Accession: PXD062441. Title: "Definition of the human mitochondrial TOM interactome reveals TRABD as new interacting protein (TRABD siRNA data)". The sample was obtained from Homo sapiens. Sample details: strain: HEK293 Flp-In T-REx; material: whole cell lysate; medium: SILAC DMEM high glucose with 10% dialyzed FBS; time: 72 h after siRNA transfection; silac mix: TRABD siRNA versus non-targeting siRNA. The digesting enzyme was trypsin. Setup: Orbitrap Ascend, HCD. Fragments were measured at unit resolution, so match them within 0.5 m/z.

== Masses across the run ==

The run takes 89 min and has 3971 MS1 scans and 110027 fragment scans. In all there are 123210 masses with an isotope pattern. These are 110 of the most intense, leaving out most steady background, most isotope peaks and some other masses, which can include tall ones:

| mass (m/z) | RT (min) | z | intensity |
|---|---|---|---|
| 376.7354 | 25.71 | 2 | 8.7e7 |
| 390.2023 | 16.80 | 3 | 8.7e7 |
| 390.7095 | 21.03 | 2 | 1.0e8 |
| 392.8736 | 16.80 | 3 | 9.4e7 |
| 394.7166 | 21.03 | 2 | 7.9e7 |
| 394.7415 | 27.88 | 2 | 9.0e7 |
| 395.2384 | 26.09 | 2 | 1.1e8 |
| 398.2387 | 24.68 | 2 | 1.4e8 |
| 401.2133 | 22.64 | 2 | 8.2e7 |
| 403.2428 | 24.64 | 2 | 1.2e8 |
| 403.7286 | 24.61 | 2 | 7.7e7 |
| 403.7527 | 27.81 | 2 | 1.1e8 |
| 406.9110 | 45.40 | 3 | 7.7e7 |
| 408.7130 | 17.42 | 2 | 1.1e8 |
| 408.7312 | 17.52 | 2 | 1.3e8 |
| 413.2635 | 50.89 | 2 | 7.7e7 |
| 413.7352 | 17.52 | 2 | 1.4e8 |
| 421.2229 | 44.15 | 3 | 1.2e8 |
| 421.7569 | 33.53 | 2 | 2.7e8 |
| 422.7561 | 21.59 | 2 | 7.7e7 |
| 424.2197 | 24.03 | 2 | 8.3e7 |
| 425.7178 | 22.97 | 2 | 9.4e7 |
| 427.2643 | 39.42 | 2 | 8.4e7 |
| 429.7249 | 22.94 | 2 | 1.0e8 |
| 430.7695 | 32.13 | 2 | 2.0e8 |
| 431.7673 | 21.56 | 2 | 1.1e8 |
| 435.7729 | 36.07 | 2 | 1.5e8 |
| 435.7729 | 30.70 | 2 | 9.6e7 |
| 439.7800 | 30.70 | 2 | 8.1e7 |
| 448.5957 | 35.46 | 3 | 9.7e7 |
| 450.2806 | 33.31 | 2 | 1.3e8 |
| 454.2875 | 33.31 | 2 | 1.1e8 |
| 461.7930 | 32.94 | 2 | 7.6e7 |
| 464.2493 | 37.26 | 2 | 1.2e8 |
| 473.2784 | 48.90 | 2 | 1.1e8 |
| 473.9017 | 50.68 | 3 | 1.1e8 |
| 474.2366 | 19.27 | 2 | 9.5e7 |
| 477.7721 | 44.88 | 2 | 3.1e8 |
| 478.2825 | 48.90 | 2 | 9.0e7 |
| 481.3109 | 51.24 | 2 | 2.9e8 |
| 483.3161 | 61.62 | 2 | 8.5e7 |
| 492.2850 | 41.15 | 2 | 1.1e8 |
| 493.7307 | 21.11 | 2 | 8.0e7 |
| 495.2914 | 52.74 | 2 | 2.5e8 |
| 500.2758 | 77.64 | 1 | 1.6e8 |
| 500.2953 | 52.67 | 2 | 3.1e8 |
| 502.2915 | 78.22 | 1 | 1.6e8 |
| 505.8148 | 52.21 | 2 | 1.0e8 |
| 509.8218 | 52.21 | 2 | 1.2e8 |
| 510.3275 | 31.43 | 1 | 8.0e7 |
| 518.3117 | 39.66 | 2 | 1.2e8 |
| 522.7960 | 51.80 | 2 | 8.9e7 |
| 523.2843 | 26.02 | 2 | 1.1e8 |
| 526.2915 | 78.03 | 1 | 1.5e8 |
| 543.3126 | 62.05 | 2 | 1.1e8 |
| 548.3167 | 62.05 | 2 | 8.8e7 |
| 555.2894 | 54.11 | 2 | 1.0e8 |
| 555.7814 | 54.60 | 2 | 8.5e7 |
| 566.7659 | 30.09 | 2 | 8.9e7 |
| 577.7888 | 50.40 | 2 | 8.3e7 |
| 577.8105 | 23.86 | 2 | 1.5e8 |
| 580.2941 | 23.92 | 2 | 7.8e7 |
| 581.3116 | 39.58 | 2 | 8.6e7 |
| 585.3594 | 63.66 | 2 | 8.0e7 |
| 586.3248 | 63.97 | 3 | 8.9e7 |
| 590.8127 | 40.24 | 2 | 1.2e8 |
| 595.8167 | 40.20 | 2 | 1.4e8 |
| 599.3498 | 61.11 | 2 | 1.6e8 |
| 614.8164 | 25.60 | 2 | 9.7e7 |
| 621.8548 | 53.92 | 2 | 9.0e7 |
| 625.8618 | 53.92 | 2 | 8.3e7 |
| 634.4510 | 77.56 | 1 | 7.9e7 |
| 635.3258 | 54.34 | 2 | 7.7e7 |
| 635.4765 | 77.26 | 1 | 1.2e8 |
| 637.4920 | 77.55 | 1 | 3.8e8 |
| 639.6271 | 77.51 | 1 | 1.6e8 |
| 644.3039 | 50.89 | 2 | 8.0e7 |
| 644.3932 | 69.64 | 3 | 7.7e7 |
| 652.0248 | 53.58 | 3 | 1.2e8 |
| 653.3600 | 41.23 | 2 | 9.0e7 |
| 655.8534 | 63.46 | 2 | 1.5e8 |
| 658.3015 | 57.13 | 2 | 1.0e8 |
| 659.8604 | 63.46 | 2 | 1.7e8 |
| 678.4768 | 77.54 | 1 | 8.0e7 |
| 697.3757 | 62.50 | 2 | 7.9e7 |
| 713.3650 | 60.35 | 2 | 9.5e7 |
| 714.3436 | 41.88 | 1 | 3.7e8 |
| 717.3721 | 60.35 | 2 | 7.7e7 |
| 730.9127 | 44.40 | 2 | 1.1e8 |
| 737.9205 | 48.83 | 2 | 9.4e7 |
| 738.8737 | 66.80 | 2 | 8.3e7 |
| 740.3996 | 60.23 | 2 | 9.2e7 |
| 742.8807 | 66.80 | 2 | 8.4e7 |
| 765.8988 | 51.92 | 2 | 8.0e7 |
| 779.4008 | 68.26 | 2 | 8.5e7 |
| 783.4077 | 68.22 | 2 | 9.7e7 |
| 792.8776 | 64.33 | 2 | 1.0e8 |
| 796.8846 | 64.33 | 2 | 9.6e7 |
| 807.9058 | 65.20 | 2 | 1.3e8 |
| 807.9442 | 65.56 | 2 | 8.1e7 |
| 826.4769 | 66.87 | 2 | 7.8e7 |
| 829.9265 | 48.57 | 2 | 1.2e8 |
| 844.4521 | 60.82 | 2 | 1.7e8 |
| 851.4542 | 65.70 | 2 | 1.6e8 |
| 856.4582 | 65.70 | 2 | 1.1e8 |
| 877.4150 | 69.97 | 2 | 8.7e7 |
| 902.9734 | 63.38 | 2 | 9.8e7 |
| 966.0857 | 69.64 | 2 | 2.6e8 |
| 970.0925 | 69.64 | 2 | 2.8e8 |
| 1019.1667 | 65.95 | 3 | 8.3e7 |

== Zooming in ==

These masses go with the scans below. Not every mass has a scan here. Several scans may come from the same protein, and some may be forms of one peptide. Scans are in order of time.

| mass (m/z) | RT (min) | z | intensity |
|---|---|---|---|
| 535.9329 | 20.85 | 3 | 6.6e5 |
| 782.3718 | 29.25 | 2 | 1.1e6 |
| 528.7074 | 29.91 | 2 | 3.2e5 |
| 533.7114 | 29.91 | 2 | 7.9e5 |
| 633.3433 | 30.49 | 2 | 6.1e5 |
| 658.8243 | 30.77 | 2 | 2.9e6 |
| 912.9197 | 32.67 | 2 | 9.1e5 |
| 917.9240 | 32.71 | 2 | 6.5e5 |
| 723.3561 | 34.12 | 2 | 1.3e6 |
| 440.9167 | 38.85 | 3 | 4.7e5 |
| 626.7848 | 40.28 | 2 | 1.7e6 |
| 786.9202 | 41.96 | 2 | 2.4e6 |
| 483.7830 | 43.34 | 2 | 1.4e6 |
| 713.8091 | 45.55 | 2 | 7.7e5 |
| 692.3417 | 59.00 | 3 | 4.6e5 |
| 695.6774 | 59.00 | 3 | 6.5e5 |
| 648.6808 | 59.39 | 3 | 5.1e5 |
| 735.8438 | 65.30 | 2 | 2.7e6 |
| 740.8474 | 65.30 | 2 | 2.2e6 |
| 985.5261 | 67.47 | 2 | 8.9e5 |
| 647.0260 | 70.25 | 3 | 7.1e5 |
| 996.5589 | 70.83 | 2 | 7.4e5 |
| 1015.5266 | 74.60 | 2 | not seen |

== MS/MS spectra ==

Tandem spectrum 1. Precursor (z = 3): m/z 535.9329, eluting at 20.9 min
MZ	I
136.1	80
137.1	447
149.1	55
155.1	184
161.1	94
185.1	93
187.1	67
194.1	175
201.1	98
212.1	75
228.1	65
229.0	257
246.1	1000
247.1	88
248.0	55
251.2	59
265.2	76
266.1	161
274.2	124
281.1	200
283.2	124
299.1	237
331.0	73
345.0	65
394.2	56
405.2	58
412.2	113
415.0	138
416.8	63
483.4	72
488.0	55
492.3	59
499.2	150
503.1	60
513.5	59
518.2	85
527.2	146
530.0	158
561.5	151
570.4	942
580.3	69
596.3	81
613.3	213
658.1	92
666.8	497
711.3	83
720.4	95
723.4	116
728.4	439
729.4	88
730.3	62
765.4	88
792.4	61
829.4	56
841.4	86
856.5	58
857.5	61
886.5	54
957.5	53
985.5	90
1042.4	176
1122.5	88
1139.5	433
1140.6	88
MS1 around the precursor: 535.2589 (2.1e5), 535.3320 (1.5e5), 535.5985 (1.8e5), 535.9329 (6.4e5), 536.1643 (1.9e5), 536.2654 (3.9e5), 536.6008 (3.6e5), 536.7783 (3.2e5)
Proposed sequence: C(+57.02)IGK(+8.01)PGGSLDNSEQK(+8.01) [almost certain, 99%]
Explained peaks: 137.1 y1-H2O | 155.1 y1 | 246.1 a2 | 265.2 y2-H2O | 266.1 y2-NH3 | 283.2 y2 | 394.2 y3-H2O | 412.2 y3 | 499.2 y4 | 530.0 parent-H2O(3+) | 561.5 y11-H2O(2+) | 570.4 y11(2+) | 596.3 y5-NH3 | 613.3 y5 | 666.8 y13(2+) | 711.3 y6-NH3 | 723.4 y14(2+) | 728.4 y6 | 729.4 y6 13C | 765.4 b8 | 841.4 y7 | 985.5 y9 | 1042.4 y10 | 1122.5 y11-NH3 | 1139.5 y11 | 1140.6 y11 13C

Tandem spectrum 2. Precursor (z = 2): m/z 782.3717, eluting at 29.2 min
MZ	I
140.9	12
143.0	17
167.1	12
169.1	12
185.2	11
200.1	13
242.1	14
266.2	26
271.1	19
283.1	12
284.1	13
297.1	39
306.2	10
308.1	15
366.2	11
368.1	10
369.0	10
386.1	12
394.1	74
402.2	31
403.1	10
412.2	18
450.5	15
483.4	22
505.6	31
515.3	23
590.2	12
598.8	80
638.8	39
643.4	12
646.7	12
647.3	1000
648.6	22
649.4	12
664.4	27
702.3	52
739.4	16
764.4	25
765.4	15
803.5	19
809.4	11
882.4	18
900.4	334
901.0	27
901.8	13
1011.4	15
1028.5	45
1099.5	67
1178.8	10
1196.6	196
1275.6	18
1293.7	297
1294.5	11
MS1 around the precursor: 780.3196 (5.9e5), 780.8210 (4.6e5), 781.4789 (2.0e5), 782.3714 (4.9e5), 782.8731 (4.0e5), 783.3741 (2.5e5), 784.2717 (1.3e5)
Proposed sequence: AAQPPAQPC(+57.02)QLC(+57.02)GR(+10.01) [almost certain, 99%]
Explained peaks: 185.2 y1 | 242.1 y2 | 402.2 y3 | 403.1 y3 13C | 515.3 y4 | 598.8 y10(2+) | 643.4 y5 | 647.3 y11(2+) or b7-NH3 | 664.4 b7 | 900.4 y7 | 1028.5 y8 | 1099.5 y9 | 1196.6 y10 | 1293.7 y11

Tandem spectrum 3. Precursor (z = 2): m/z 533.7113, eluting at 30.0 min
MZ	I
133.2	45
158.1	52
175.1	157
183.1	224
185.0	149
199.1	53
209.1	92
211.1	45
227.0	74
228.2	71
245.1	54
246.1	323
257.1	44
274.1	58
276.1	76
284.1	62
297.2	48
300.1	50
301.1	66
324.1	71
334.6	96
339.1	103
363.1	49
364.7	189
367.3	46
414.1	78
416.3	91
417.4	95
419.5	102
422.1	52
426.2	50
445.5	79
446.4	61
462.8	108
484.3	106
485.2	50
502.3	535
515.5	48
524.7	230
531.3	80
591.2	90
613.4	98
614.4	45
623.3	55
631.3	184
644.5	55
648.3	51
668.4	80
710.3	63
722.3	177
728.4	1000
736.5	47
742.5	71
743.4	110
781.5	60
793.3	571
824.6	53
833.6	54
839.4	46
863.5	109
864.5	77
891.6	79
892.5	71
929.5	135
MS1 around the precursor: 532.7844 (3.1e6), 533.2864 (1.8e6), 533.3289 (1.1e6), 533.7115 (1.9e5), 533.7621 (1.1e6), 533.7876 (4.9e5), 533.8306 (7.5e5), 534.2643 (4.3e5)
Proposed sequence: C(+57.02)IAMC(+57.02)MDR(+10.01) [almost certain, 99%]
Explained peaks: 133.2 a1 | 185.0 y1 | 246.1 a2 | 274.1 b2 | 300.1 y2 | 414.1 y3-NH3 | 524.7 parent-H2O(2+) | 591.2 y4 | 722.3 y5 | 793.3 y6

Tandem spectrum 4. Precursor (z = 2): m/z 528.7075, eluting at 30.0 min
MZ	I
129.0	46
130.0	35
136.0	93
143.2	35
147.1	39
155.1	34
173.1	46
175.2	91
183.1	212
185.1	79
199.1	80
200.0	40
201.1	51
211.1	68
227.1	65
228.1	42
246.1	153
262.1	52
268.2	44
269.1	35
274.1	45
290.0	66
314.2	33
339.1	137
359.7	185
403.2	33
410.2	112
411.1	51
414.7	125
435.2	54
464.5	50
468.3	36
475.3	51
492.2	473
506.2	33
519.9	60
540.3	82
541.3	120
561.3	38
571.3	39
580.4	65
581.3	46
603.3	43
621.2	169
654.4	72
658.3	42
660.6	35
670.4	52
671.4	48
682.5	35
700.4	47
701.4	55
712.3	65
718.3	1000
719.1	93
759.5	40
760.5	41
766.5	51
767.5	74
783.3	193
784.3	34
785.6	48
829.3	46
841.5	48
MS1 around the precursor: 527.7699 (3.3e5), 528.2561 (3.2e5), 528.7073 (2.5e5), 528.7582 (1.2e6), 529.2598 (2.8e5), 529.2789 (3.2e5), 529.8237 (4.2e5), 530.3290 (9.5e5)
Against scan 3, this peptide measures about 10.01 Da lighter. Recurring here: that scan's b2. Moved by the same mass: scan 3's y1 to 175.2, y5 to 712.3, y6 to 783.3.
Proposed sequence: C(+57.02)IAMC(+57.02)MDR [highly likely, 90%]
Explained peaks: 175.2 y1 | 246.1 a2 | 274.1 b2 | 712.3 y5 | 783.3 y6 | 784.3 y6 13C

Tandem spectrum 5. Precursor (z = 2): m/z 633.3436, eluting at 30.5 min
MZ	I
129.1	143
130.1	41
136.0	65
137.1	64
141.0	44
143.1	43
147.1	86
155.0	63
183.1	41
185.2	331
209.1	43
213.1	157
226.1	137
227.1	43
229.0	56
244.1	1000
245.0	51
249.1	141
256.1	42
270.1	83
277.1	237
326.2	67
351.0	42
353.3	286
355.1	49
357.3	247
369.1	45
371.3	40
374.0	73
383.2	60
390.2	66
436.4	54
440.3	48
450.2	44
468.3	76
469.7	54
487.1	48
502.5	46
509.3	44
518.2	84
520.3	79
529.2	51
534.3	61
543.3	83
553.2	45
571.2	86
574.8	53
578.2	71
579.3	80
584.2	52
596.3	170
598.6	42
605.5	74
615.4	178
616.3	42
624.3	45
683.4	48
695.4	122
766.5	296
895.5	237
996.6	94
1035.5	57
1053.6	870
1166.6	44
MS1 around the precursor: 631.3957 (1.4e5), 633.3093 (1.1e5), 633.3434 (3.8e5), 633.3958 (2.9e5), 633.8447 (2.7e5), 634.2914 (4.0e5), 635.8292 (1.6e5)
Proposed sequence: VLGTEAVQDPTK(+8.01) [almost certain, 99%]
Explained peaks: 155.0 y1 | 185.2 a2 | 213.1 b2 | 256.1 y2 | 270.1 b3 | 353.3 y3 or b4-H2O | 371.3 b4 | 450.2 y4-H2O | 468.3 y4 | 543.3 a6 | 553.2 b6-H2O | 571.2 b6 | 579.3 y5-NH3 | 596.3 y5 | 624.3 parent-H2O(2+) | 695.4 y6 | 766.5 y7 | 895.5 y8 | 996.6 y9 | 1035.5 y10-H2O | 1053.6 y10 | 1166.6 y11

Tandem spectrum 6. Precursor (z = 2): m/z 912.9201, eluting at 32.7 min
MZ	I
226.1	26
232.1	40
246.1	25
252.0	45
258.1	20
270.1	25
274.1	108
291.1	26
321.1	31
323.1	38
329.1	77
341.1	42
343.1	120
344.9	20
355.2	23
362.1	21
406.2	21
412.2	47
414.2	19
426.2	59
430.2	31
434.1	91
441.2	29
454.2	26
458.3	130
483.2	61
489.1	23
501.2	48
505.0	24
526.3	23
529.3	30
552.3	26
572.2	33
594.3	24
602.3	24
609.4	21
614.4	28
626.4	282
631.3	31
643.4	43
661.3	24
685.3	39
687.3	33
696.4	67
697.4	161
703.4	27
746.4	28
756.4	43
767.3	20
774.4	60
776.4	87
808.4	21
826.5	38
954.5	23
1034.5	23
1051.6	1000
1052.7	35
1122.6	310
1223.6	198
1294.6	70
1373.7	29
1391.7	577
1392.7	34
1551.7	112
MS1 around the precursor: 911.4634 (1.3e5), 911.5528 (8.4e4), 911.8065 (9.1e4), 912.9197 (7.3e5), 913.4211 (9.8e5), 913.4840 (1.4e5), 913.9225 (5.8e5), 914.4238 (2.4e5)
Proposed sequence: LC(+57.02)C(+57.02)PATAPQEAPAPEGR [almost certain, 99%]
Explained peaks: 232.1 y2 | 246.1 a2 | 274.1 b2 | 343.1 y3-H2O | 406.2 a3 | 434.1 b3 | 441.2 y4-NH3 | 458.3 y4 | 526.3 y10(2+) | 529.3 y5 | 602.3 b5 | 609.4 y6-NH3 | 626.4 y6 | 685.3 b6-H2O | 696.4 y14(2+) | 697.4 y7 | 703.4 b6 | 746.4 a7 | 756.4 b7-H2O | 774.4 b7 | 776.4 y15(2+) | 808.4 y8-H2O | 826.5 y8 | 954.5 y9 | 1034.5 y10-NH3 | 1051.6 y10 | 1052.7 y10 13C | 1122.6 y11 | 1223.6 y12 | 1294.6 y13 | 1373.7 y14-H2O | 1391.7 y14 | 1392.7 y14 13C | 1551.7 y15

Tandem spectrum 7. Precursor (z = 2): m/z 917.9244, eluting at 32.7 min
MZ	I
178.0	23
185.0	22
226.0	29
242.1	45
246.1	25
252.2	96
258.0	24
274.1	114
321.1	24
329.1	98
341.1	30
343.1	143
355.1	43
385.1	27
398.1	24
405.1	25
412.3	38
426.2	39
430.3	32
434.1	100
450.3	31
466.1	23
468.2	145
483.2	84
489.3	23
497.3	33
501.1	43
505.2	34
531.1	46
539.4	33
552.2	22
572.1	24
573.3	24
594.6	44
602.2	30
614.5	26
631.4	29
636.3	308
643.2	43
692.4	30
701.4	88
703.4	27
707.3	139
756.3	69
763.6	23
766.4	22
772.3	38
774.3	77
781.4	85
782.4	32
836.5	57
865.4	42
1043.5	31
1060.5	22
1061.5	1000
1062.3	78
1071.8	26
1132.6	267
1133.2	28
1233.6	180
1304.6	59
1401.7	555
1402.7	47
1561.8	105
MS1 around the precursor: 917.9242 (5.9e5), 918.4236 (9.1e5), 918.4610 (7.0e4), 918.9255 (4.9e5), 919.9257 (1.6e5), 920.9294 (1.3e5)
Against scan 6, the neutral mass is about 10.01 Da heavier. Shared peaks include scan 6's b2, b3, b5, b6 and b7. Moved by the same mass: scan 6's y2 to 242.1, y4 to 468.2, y5 to 539.4, y6 to 636.3, y7 to 707.3.
Proposed sequence: LC(+57.02)C(+57.02)PATAPQEAPAPEGR(+10.01) [almost certain, 99%]
Explained peaks: 185.0 y1 | 242.1 y2 | 246.1 a2 | 274.1 b2 | 434.1 b3 | 450.3 y4-H2O | 468.2 y4 | 483.2 y9(2+) | 531.1 b4 | 539.4 y5 | 602.2 b5 | 636.3 y6 | 701.4 y14(2+) | 703.4 b6 | 707.3 y7 | 756.3 b7-H2O | 774.3 b7 | 781.4 y15(2+) | 836.5 y8 | 1043.5 y10-H2O | 1061.5 y10 | 1132.6 y11 | 1233.6 y12 | 1304.6 y13 | 1401.7 y14 | 1402.7 y14 13C | 1561.8 y15

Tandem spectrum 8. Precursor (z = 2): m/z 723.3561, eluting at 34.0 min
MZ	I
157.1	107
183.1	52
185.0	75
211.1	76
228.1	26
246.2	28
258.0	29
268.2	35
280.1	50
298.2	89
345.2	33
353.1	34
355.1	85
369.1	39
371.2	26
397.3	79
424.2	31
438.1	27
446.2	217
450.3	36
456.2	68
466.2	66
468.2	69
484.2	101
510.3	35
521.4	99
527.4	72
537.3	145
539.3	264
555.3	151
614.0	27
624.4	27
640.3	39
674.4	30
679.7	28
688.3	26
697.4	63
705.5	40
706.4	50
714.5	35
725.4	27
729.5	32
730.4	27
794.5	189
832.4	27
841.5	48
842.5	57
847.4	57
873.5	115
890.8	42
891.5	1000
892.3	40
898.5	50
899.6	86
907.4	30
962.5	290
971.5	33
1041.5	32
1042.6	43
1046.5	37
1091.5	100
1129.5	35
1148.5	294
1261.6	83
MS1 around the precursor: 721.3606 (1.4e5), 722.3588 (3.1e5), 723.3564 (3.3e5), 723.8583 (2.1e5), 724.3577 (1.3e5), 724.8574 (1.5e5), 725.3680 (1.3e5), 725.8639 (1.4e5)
Proposed sequence: SPLGEAPPGTPPC(+57.02)R(+10.01) [almost certain, 99%]
Explained peaks: 157.1 a2 | 280.1 b3-H2O | 298.2 b3 | 345.2 y2 | 355.1 b4 | 424.2 y3-H2O | 446.2 y8(2+) | 456.2 a5 | 466.2 b5-H2O | 484.2 b5 | 521.4 y4-H2O | 527.4 a6 | 537.3 b6-H2O | 539.3 y4 | 555.3 b6 | 640.3 y5 | 697.4 y6 | 714.5 parent-H2O(2+) | 794.5 y7 | 873.5 y8-H2O | 891.5 y8 | 892.3 y8 13C | 907.4 b10 | 962.5 y9 | 1091.5 y10 | 1148.5 y11 | 1261.6 y12 or b13

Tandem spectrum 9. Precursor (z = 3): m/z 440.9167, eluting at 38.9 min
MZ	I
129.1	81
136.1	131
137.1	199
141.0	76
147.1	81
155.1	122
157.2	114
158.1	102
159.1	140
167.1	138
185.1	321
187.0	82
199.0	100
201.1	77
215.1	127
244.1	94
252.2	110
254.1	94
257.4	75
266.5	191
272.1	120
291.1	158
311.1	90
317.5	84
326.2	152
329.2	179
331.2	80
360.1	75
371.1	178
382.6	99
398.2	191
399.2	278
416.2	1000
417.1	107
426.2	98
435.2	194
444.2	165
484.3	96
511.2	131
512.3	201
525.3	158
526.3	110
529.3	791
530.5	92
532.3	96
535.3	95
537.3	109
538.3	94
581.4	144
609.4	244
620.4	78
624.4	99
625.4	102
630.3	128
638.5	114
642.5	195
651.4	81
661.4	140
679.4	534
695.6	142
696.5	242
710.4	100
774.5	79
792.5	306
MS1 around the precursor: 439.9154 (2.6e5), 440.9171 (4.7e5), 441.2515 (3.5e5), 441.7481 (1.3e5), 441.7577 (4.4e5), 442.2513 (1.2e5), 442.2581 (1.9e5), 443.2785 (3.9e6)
Proposed sequence: SGK(+8.01)PGPFLLSGSR(+10.01) [almost certain, 99%]
Explained peaks: 141.0 b3(2+) | 167.1 y1-H2O | 185.1 y1 | 272.1 y2 | 311.1 y3-H2O | 329.2 y3 | 331.2 b7-H2O(2+) | 360.1 b4-H2O | 398.2 y4-H2O | 399.2 y4-NH3 | 416.2 y4 | 417.1 y4 13C | 525.3 b11(2+) | 529.3 y5 | 530.5 y5 13C | 532.3 b6 | 642.5 y6 | 679.4 b7 | 774.5 b8-H2O | 792.5 b8

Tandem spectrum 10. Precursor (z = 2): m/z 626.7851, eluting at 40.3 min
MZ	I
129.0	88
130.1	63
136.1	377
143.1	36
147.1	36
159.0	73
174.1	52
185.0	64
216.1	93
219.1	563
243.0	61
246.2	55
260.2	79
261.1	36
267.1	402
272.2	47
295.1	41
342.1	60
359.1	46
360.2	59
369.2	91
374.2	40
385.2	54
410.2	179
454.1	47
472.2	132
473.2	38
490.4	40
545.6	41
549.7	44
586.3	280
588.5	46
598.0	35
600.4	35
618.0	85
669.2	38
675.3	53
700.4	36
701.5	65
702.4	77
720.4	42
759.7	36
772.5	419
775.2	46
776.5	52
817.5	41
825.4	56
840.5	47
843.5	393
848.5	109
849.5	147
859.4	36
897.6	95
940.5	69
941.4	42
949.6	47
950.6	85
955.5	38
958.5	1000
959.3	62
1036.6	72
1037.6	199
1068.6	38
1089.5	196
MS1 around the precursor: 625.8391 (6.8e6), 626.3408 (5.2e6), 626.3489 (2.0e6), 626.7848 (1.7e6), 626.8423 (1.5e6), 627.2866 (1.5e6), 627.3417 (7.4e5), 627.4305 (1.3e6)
Proposed sequence: YMDAWNTVSR(+10.01) [almost certain, 99%]
Explained peaks: 159.0 imm. W | 185.0 y1 | 267.1 a2 | 272.2 y2 | 295.1 b2 | 410.2 b3 | 472.2 y4 | 473.2 y4 13C | 586.3 y5 | 618.0 parent-H2O(2+) | 772.5 y6 | 825.4 y7-H2O | 843.5 y7 | 940.5 y8-H2O | 958.5 y8 | 959.3 y8 13C | 1089.5 y9

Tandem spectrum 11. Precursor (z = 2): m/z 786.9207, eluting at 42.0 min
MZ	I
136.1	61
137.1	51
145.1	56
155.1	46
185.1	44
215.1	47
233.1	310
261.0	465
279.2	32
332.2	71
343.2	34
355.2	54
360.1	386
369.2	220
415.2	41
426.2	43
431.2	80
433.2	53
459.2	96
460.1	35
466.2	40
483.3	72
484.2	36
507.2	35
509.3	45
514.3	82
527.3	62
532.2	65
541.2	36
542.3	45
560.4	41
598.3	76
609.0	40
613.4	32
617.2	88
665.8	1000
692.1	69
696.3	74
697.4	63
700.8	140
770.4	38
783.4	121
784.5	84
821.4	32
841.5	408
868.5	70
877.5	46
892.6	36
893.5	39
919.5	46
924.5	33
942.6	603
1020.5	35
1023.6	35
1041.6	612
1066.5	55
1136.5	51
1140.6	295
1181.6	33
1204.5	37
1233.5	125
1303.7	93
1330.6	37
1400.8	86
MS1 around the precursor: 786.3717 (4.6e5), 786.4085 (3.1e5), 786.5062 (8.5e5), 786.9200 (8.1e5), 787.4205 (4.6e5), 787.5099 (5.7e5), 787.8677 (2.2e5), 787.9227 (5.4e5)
Proposed sequence: TAPYVVTGSVDQTVK(+8.01) [almost certain, 99%]
Explained peaks: 136.1 imm. Y | 145.1 a2 | 355.2 y3 | 415.2 b4-H2O | 433.2 b4 | 466.2 y4-NH3 | 483.3 y4 | 514.3 b5-H2O | 532.2 b5 | 598.3 y5 | 613.4 b6-H2O | 697.4 y6 | 700.8 y13(2+) | 784.5 y7 | 841.5 y8 | 924.5 y9-H2O | 942.6 y9 | 1023.6 y10-H2O | 1041.6 y10 | 1140.6 y11 | 1303.7 y12 | 1400.8 y13

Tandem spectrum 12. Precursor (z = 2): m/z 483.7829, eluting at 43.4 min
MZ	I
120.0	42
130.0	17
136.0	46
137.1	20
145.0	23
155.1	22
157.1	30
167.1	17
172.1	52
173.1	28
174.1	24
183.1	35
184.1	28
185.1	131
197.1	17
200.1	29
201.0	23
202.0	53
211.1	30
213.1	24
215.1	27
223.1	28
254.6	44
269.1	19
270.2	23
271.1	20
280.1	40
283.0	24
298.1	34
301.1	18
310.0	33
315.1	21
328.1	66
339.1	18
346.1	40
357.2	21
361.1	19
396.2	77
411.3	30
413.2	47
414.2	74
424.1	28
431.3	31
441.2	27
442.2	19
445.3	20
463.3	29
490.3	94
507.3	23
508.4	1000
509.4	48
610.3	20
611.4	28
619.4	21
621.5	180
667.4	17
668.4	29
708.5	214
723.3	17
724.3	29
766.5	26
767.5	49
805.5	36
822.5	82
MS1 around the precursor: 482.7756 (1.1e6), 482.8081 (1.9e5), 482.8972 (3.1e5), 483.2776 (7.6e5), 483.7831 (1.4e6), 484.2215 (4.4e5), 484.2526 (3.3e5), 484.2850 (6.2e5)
Proposed sequence: GSNSLPLLR(+10.01) [almost certain, 99%]
Explained peaks: 145.0 b2 | 185.1 y1 | 298.1 y2 | 328.1 b4-H2O | 346.1 b4 | 411.3 y3 | 441.2 b5-H2O | 490.3 y4-H2O | 508.4 y4 | 509.4 y4 13C | 621.5 y5 | 708.5 y6 | 805.5 y7-NH3 | 822.5 y7

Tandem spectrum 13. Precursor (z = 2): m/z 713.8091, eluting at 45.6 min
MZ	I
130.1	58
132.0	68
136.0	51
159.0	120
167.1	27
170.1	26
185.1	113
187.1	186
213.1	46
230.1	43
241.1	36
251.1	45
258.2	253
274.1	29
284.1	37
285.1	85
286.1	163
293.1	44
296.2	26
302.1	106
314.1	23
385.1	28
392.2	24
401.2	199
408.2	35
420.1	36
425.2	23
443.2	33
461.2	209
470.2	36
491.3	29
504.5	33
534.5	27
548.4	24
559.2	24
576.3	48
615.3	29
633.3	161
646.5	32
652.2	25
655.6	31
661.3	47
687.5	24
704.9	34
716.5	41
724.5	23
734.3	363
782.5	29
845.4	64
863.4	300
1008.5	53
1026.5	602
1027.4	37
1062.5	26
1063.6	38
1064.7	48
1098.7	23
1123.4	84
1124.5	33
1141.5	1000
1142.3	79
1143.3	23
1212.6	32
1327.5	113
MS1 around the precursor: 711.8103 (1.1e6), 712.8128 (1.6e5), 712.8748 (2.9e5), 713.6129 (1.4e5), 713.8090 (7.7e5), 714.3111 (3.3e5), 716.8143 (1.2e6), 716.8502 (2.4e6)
Proposed sequence: VWDYETGDFER(+10.01) [almost certain, 99%]
Explained peaks: 136.0 imm. Y | 159.0 imm. W | 167.1 y1-H2O | 185.1 y1 | 258.2 a2 | 286.1 b2 | 296.2 y2-H2O | 314.1 y2 | 401.2 b3 | 443.2 y3-H2O | 461.2 y3 | 559.2 y4-NH3 | 576.3 y4 | 615.3 y5-H2O | 633.3 y5 | 704.9 parent-H2O(2+) | 734.3 y6 | 845.4 y7-H2O | 863.4 y7 | 1008.5 y8-H2O | 1026.5 y8 | 1027.4 y8 13C | 1123.4 y9-H2O | 1141.5 y9 | 1142.3 y9 13C | 1327.5 y10

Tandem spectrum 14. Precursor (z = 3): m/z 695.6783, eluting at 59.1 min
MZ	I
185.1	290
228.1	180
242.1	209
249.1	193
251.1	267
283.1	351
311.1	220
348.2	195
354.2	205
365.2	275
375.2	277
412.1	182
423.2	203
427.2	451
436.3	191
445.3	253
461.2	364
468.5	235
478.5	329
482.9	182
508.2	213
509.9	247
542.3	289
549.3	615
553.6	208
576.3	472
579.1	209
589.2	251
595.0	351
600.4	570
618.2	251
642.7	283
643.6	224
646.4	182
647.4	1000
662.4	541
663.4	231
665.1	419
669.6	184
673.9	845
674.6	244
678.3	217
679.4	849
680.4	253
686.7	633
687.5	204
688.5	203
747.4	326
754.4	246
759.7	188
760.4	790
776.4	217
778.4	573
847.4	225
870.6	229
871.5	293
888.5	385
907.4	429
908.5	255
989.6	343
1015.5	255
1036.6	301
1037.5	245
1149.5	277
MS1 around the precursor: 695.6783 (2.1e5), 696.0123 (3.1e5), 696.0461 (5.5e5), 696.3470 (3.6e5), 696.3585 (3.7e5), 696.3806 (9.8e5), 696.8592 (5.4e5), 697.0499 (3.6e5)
Proposed sequence: IHNLALNC(+57.02)C(+57.02)TQLADLYR(+10.01) [almost certain, 99%]
Explained peaks: 185.1 y1 | 251.1 b2 | 348.2 y2 | 365.2 b3 | 461.2 y3 | 549.3 b5 | 576.3 y4 | 646.4 y10-H2O(2+) | 647.4 y5 | 662.4 b6 | 760.4 y6 | 776.4 b7 | 871.5 y7-NH3 | 888.5 y7 | 989.6 y8 | 1149.5 y9

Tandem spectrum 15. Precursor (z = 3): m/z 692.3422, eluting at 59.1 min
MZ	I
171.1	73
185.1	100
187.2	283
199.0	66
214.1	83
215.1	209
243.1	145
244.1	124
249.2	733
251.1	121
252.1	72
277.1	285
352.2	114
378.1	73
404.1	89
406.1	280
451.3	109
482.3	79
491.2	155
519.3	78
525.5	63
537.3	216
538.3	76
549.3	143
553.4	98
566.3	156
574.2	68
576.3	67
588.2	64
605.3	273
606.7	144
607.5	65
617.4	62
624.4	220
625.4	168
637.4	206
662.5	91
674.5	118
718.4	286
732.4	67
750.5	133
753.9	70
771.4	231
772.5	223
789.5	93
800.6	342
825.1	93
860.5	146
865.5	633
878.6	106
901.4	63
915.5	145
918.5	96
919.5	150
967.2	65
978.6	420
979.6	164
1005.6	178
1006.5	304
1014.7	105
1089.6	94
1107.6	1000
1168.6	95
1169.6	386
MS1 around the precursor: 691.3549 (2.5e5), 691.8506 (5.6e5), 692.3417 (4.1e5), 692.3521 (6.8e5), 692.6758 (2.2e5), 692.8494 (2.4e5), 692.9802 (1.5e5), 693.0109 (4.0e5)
Relative to scan 14, this peptide measures about 10.01 Da lighter. The peaks in common include scan 14's b2 and b6. Moved by the same mass: scan 14's y3 to 451.3, y4 to 566.3, y5 to 637.4, y6 to 750.5, y7 to 878.6.
Proposed sequence: IHNLALNC(+57.02)C(+57.02)TQLADLYR [highly likely, 90%]
Explained peaks: 251.1 b2 | 451.3 y3 | 566.3 y4 | 637.4 y5 | 662.5 b6 | 732.4 y6-H2O | 750.5 y6 | 860.5 y7-H2O or b15-H2O(2+) | 878.6 y7 | 918.5 b8-H2O

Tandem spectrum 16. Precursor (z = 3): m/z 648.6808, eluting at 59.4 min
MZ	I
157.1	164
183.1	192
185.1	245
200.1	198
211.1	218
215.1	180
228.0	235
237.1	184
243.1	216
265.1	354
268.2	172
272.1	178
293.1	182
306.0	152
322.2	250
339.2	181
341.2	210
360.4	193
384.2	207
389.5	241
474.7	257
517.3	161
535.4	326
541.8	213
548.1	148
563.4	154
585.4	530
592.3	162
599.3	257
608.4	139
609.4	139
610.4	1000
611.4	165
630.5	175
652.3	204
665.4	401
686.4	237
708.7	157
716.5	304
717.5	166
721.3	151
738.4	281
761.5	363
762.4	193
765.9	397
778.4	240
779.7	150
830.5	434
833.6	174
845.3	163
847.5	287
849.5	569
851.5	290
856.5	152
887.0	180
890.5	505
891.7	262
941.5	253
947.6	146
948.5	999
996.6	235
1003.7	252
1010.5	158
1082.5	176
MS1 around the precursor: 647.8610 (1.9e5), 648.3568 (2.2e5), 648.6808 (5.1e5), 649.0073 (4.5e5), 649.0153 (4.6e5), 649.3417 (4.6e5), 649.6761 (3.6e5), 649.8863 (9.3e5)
Proposed sequence: HQTLQGLAFPLQPEAQR(+10.01) [almost certain, 99%]
Explained peaks: 185.1 y1 | 339.2 a3 | 384.2 y3 | 474.7 y8(2+) | 592.3 y5-H2O | 608.4 b5 | 610.4 y5 | 611.4 y5 13C | 665.4 b6 | 716.5 b13(2+) | 721.3 y6-NH3 | 738.4 y6 | 778.4 b7 | 849.5 b8 | 851.5 y7 | 948.5 y8 | 996.6 b9

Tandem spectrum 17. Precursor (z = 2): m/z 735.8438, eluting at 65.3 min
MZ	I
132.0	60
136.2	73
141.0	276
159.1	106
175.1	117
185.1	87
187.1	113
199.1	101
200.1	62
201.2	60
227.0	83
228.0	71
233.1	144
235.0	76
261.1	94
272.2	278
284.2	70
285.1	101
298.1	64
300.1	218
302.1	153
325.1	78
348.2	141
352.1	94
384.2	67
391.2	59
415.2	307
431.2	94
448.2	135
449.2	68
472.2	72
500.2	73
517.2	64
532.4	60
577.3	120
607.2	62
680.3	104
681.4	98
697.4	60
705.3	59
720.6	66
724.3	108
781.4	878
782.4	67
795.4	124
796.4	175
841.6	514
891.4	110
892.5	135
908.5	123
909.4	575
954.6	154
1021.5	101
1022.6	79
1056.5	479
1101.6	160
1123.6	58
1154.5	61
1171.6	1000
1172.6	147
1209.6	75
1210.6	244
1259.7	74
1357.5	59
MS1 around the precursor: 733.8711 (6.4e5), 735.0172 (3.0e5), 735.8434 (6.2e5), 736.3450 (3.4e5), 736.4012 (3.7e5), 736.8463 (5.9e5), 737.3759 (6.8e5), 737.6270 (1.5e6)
Proposed sequence: LWDFQGFEC(+57.02)IR [almost certain, 99%]
Explained peaks: 159.1 imm. W | 175.1 y1 | 272.2 a2 | 300.1 b2 | 391.2 y6(2+) | 415.2 b3 | 431.2 y3-NH3 | 448.2 y3 | 577.3 y4 | 724.3 y5 | 781.4 y6 | 782.4 y6 13C | 891.4 y7-H2O | 892.5 y7-NH3 | 909.4 y7 | 1056.5 y8 | 1154.5 y9-NH3 | 1171.6 y9 | 1172.6 y9 13C | 1357.5 y10

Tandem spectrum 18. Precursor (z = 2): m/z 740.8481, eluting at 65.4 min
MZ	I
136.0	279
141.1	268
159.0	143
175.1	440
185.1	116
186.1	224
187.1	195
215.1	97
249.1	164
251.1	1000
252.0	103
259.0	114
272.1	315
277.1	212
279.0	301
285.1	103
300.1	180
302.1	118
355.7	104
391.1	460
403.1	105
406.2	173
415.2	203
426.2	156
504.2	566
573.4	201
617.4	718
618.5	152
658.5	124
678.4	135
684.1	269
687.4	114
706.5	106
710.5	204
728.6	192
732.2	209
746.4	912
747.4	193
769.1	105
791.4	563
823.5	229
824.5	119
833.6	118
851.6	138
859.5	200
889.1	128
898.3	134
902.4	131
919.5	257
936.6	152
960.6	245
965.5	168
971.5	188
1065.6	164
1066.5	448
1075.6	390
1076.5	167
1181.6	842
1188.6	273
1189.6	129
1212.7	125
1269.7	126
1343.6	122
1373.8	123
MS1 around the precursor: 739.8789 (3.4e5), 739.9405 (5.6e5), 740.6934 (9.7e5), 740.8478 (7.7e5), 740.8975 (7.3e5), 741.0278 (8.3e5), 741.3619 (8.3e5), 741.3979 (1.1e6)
Against scan 17, the neutral mass is about 10.01 Da heavier. Recurring here: that scan's b2 and b3. Moved by the same mass: that scan's y1 to 185.1, y6 to 791.4, y7 to 919.5, y8 to 1066.5, y9 to 1181.6.
Proposed sequence: LWDFQGFEC(+57.02)IR(+10.01) [almost certain, 99%]
Explained peaks: 159.0 imm. W | 185.1 y1 | 272.1 a2 | 300.1 b2 | 415.2 b3 | 791.4 y6 | 902.4 y7-NH3 | 919.5 y7 | 1066.5 y8 | 1181.6 y9

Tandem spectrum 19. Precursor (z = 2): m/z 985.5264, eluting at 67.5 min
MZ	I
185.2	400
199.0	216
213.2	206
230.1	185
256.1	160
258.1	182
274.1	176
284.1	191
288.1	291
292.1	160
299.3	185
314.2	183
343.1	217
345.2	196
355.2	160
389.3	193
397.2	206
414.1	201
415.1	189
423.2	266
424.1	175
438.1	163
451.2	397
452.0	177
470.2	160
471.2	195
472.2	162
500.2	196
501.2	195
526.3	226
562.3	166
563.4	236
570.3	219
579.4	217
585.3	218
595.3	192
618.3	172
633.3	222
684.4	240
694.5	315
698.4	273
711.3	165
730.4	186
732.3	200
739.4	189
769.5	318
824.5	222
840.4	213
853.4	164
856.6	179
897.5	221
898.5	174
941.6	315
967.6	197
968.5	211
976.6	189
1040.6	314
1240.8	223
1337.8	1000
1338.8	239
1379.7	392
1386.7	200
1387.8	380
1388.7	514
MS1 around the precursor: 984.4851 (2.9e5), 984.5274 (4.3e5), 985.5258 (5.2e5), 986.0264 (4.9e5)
Proposed sequence: VLGFSEPTVVTAALNC(+57.02)VGK(+8.01) [almost certain, 99%]
Explained peaks: 185.2 a2 | 213.2 b2 | 389.3 a4 | 471.2 y4 | 570.3 y11(2+) | 585.3 y5 | 633.3 b6 | 698.4 y6 | 730.4 b7 | 769.5 y7 | 840.4 y8 | 941.6 y9 | 976.6 parent-H2O(2+) | 1040.6 y10 | 1240.8 y12 | 1337.8 y13 | 1338.8 y13 13C

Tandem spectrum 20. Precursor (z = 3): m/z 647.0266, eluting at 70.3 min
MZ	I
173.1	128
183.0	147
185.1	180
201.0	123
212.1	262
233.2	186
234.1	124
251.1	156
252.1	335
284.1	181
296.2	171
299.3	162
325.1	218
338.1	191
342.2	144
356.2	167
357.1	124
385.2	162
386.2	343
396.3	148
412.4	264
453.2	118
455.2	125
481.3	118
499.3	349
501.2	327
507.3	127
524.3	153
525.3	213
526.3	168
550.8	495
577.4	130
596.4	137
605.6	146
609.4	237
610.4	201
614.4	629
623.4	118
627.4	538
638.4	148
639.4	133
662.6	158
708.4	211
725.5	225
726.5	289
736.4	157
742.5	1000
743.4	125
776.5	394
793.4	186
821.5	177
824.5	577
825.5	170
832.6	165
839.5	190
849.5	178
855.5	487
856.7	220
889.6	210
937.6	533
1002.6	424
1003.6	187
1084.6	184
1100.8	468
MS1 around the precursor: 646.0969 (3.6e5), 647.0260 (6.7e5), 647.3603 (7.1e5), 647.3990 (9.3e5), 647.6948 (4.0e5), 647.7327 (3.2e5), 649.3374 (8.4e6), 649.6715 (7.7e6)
Proposed sequence: TVHYLPILFIDQLSNR(+10.01) [almost certain, 99%]
Explained peaks: 173.1 a2 | 185.1 y1 | 251.1 b4(2+) | 299.3 y2 | 338.1 b3 | 356.2 b6(2+) | 386.2 y3 | 481.3 y4-H2O | 499.3 y4 | 609.4 y5-H2O | 614.4 b5 | 627.4 y5 | 742.5 y6 | 743.4 y6 13C | 824.5 b7 | 825.5 b7 13C | 855.5 y7 | 856.7 y7 13C | 937.6 b8 | 1002.6 y8 | 1003.6 y8 13C | 1084.6 b9

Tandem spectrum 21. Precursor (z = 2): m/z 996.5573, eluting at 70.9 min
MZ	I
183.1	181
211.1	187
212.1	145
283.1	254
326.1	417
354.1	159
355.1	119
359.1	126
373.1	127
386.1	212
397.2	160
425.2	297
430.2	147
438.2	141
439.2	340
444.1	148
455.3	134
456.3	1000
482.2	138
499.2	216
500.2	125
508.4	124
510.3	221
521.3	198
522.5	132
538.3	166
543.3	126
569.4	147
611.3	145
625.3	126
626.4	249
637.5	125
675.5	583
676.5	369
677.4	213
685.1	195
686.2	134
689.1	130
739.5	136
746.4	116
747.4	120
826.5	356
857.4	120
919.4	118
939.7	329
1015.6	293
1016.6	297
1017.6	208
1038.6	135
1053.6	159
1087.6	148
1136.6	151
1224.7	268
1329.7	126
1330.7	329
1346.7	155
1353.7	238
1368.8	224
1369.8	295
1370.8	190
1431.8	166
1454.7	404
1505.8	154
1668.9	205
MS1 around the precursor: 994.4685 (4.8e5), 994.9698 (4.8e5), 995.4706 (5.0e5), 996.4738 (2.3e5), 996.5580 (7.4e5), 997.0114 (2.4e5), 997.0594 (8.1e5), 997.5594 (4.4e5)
Proposed sequence: LPIDVTEGEVISLGLPFGK(+8.01) [almost certain, 99%]
Explained peaks: 183.1 a2 | 211.1 b2 | 359.1 y3 | 438.2 y4-H2O | 439.2 b4 | 456.3 y4 | 510.3 a5 | 521.3 b5-NH3 | 538.3 b5 | 569.4 y5 | 611.3 a6 | 626.4 y6 | 739.5 y7 | 826.5 y8 | 939.7 y9 | 1038.6 y10 | 1053.6 b10 | 1224.7 y12 | 1353.7 y13 | 1454.7 y14 | 1668.9 y16

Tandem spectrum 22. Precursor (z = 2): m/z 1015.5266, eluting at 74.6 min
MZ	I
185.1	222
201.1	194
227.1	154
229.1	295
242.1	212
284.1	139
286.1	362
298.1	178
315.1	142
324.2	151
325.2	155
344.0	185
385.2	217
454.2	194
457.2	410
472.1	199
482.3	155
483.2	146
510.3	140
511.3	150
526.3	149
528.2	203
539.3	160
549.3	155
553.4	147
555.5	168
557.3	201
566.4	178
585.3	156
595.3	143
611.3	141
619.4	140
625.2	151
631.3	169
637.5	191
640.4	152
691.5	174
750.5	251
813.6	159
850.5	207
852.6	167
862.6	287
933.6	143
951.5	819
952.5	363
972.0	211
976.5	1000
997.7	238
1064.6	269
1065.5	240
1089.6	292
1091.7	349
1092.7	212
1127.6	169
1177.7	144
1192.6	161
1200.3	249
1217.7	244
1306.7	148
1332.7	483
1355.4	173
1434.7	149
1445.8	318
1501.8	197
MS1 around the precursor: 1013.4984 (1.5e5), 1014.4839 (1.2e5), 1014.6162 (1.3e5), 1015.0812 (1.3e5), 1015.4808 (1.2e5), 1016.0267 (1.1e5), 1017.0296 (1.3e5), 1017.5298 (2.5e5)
Proposed sequence: AVITSLLDQIPEMFADTR(+10.01) [almost certain, 99%]
Explained peaks: 185.1 y1 | 284.1 b3 | 286.1 y2 | 385.2 b4 | 454.2 b5-H2O or y4-H2O | 472.1 y4 or b5 | 557.3 a6 | 585.3 b6 | 619.4 y5 | 750.5 y6 | 813.6 b8 | 976.5 y8 | 1089.6 y9 | 1217.7 y10 | 1332.7 y11 | 1445.8 y12

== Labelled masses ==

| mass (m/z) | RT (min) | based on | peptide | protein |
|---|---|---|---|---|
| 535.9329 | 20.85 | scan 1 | C(+57.02)IGK(+8.01)PGGSLDNSEQK(+8.01) | TIMM13 |
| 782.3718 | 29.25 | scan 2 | AAQPPAQPC(+57.02)QLC(+57.02)GR(+10.01) | ZNF428 |
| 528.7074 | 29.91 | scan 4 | C(+57.02)IAMC(+57.02)MDR | TIMM13 |
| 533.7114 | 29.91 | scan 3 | C(+57.02)IAMC(+57.02)MDR(+10.01) | TIMM13 |
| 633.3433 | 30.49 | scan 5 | VLGTEAVQDPTK(+8.01) | PRPF3 |
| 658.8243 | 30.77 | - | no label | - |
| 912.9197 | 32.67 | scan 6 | LC(+57.02)C(+57.02)PATAPQEAPAPEGR | ZNF428 |
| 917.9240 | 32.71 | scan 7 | LC(+57.02)C(+57.02)PATAPQEAPAPEGR(+10.01) | ZNF428 |
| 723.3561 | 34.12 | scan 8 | SPLGEAPPGTPPC(+57.02)R(+10.01) | ZNF428 |
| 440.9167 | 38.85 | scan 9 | SGK(+8.01)PGPFLLSGSR(+10.01) | PAFAH1B1 |
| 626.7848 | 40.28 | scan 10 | YMDAWNTVSR(+10.01) | TIMM13 |
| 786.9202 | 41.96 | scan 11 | TAPYVVTGSVDQTVK(+8.01) | PAFAH1B1 |
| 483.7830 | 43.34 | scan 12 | GSNSLPLLR(+10.01) | TMEM33 |
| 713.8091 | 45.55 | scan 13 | VWDYETGDFER(+10.01) | PAFAH1B1 |
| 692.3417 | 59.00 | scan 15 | IHNLALNC(+57.02)C(+57.02)TQLADLYR | SEC24C |
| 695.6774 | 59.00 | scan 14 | IHNLALNC(+57.02)C(+57.02)TQLADLYR(+10.01) | SEC24C |
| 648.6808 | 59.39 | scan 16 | HQTLQGLAFPLQPEAQR(+10.01) | TWF2 |
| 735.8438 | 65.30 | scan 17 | LWDFQGFEC(+57.02)IR | PAFAH1B1 |
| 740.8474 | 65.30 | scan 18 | LWDFQGFEC(+57.02)IR(+10.01) | PAFAH1B1 |
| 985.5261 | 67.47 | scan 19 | VLGFSEPTVVTAALNC(+57.02)VGK(+8.01) | PRPF3 |
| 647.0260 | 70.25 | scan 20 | TVHYLPILFIDQLSNR(+10.01) | CLPTM1L |
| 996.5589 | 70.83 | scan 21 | LPIDVTEGEVISLGLPFGK(+8.01) | PTBP1 |
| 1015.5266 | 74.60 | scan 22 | AVITSLLDQIPEMFADTR(+10.01) | SEC24C |

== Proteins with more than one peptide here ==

- Scans 1, 3, 4 and 10: 3 peptides of Mitochondrial import inner membrane translocase subunit Tim13 (TIMM13, Q9Y5L4). These scans cover residues 50-82 of its 95 residues.
- Scans 2, 6, 7 and 8: 3 peptides of Zinc finger protein 428 (ZNF428, Q96B54). These scans cover residues 85-129 of its 188 residues.
- Scans 5 and 19: 2 peptides of U4/U6 small nuclear ribonucleoprotein Prp3 (PRPF3, O43395). These scans cover residues 22-40 and 484-495 of its 683 residues.
- Scans 9, 11, 13, 17 and 18: 4 peptides of Platelet-activating factor acetylhydrolase IB subunit beta (PAFAH1B1, P43034). These scans cover residues 134-144, 176-186, 304-316 and 391-405 of its 410 residues.
- Scans 14, 15 and 22: 2 peptides of Protein transport protein Sec24C (SEC24C, P53992). These scans cover residues 596-613 and 824-840 of its 1094 residues.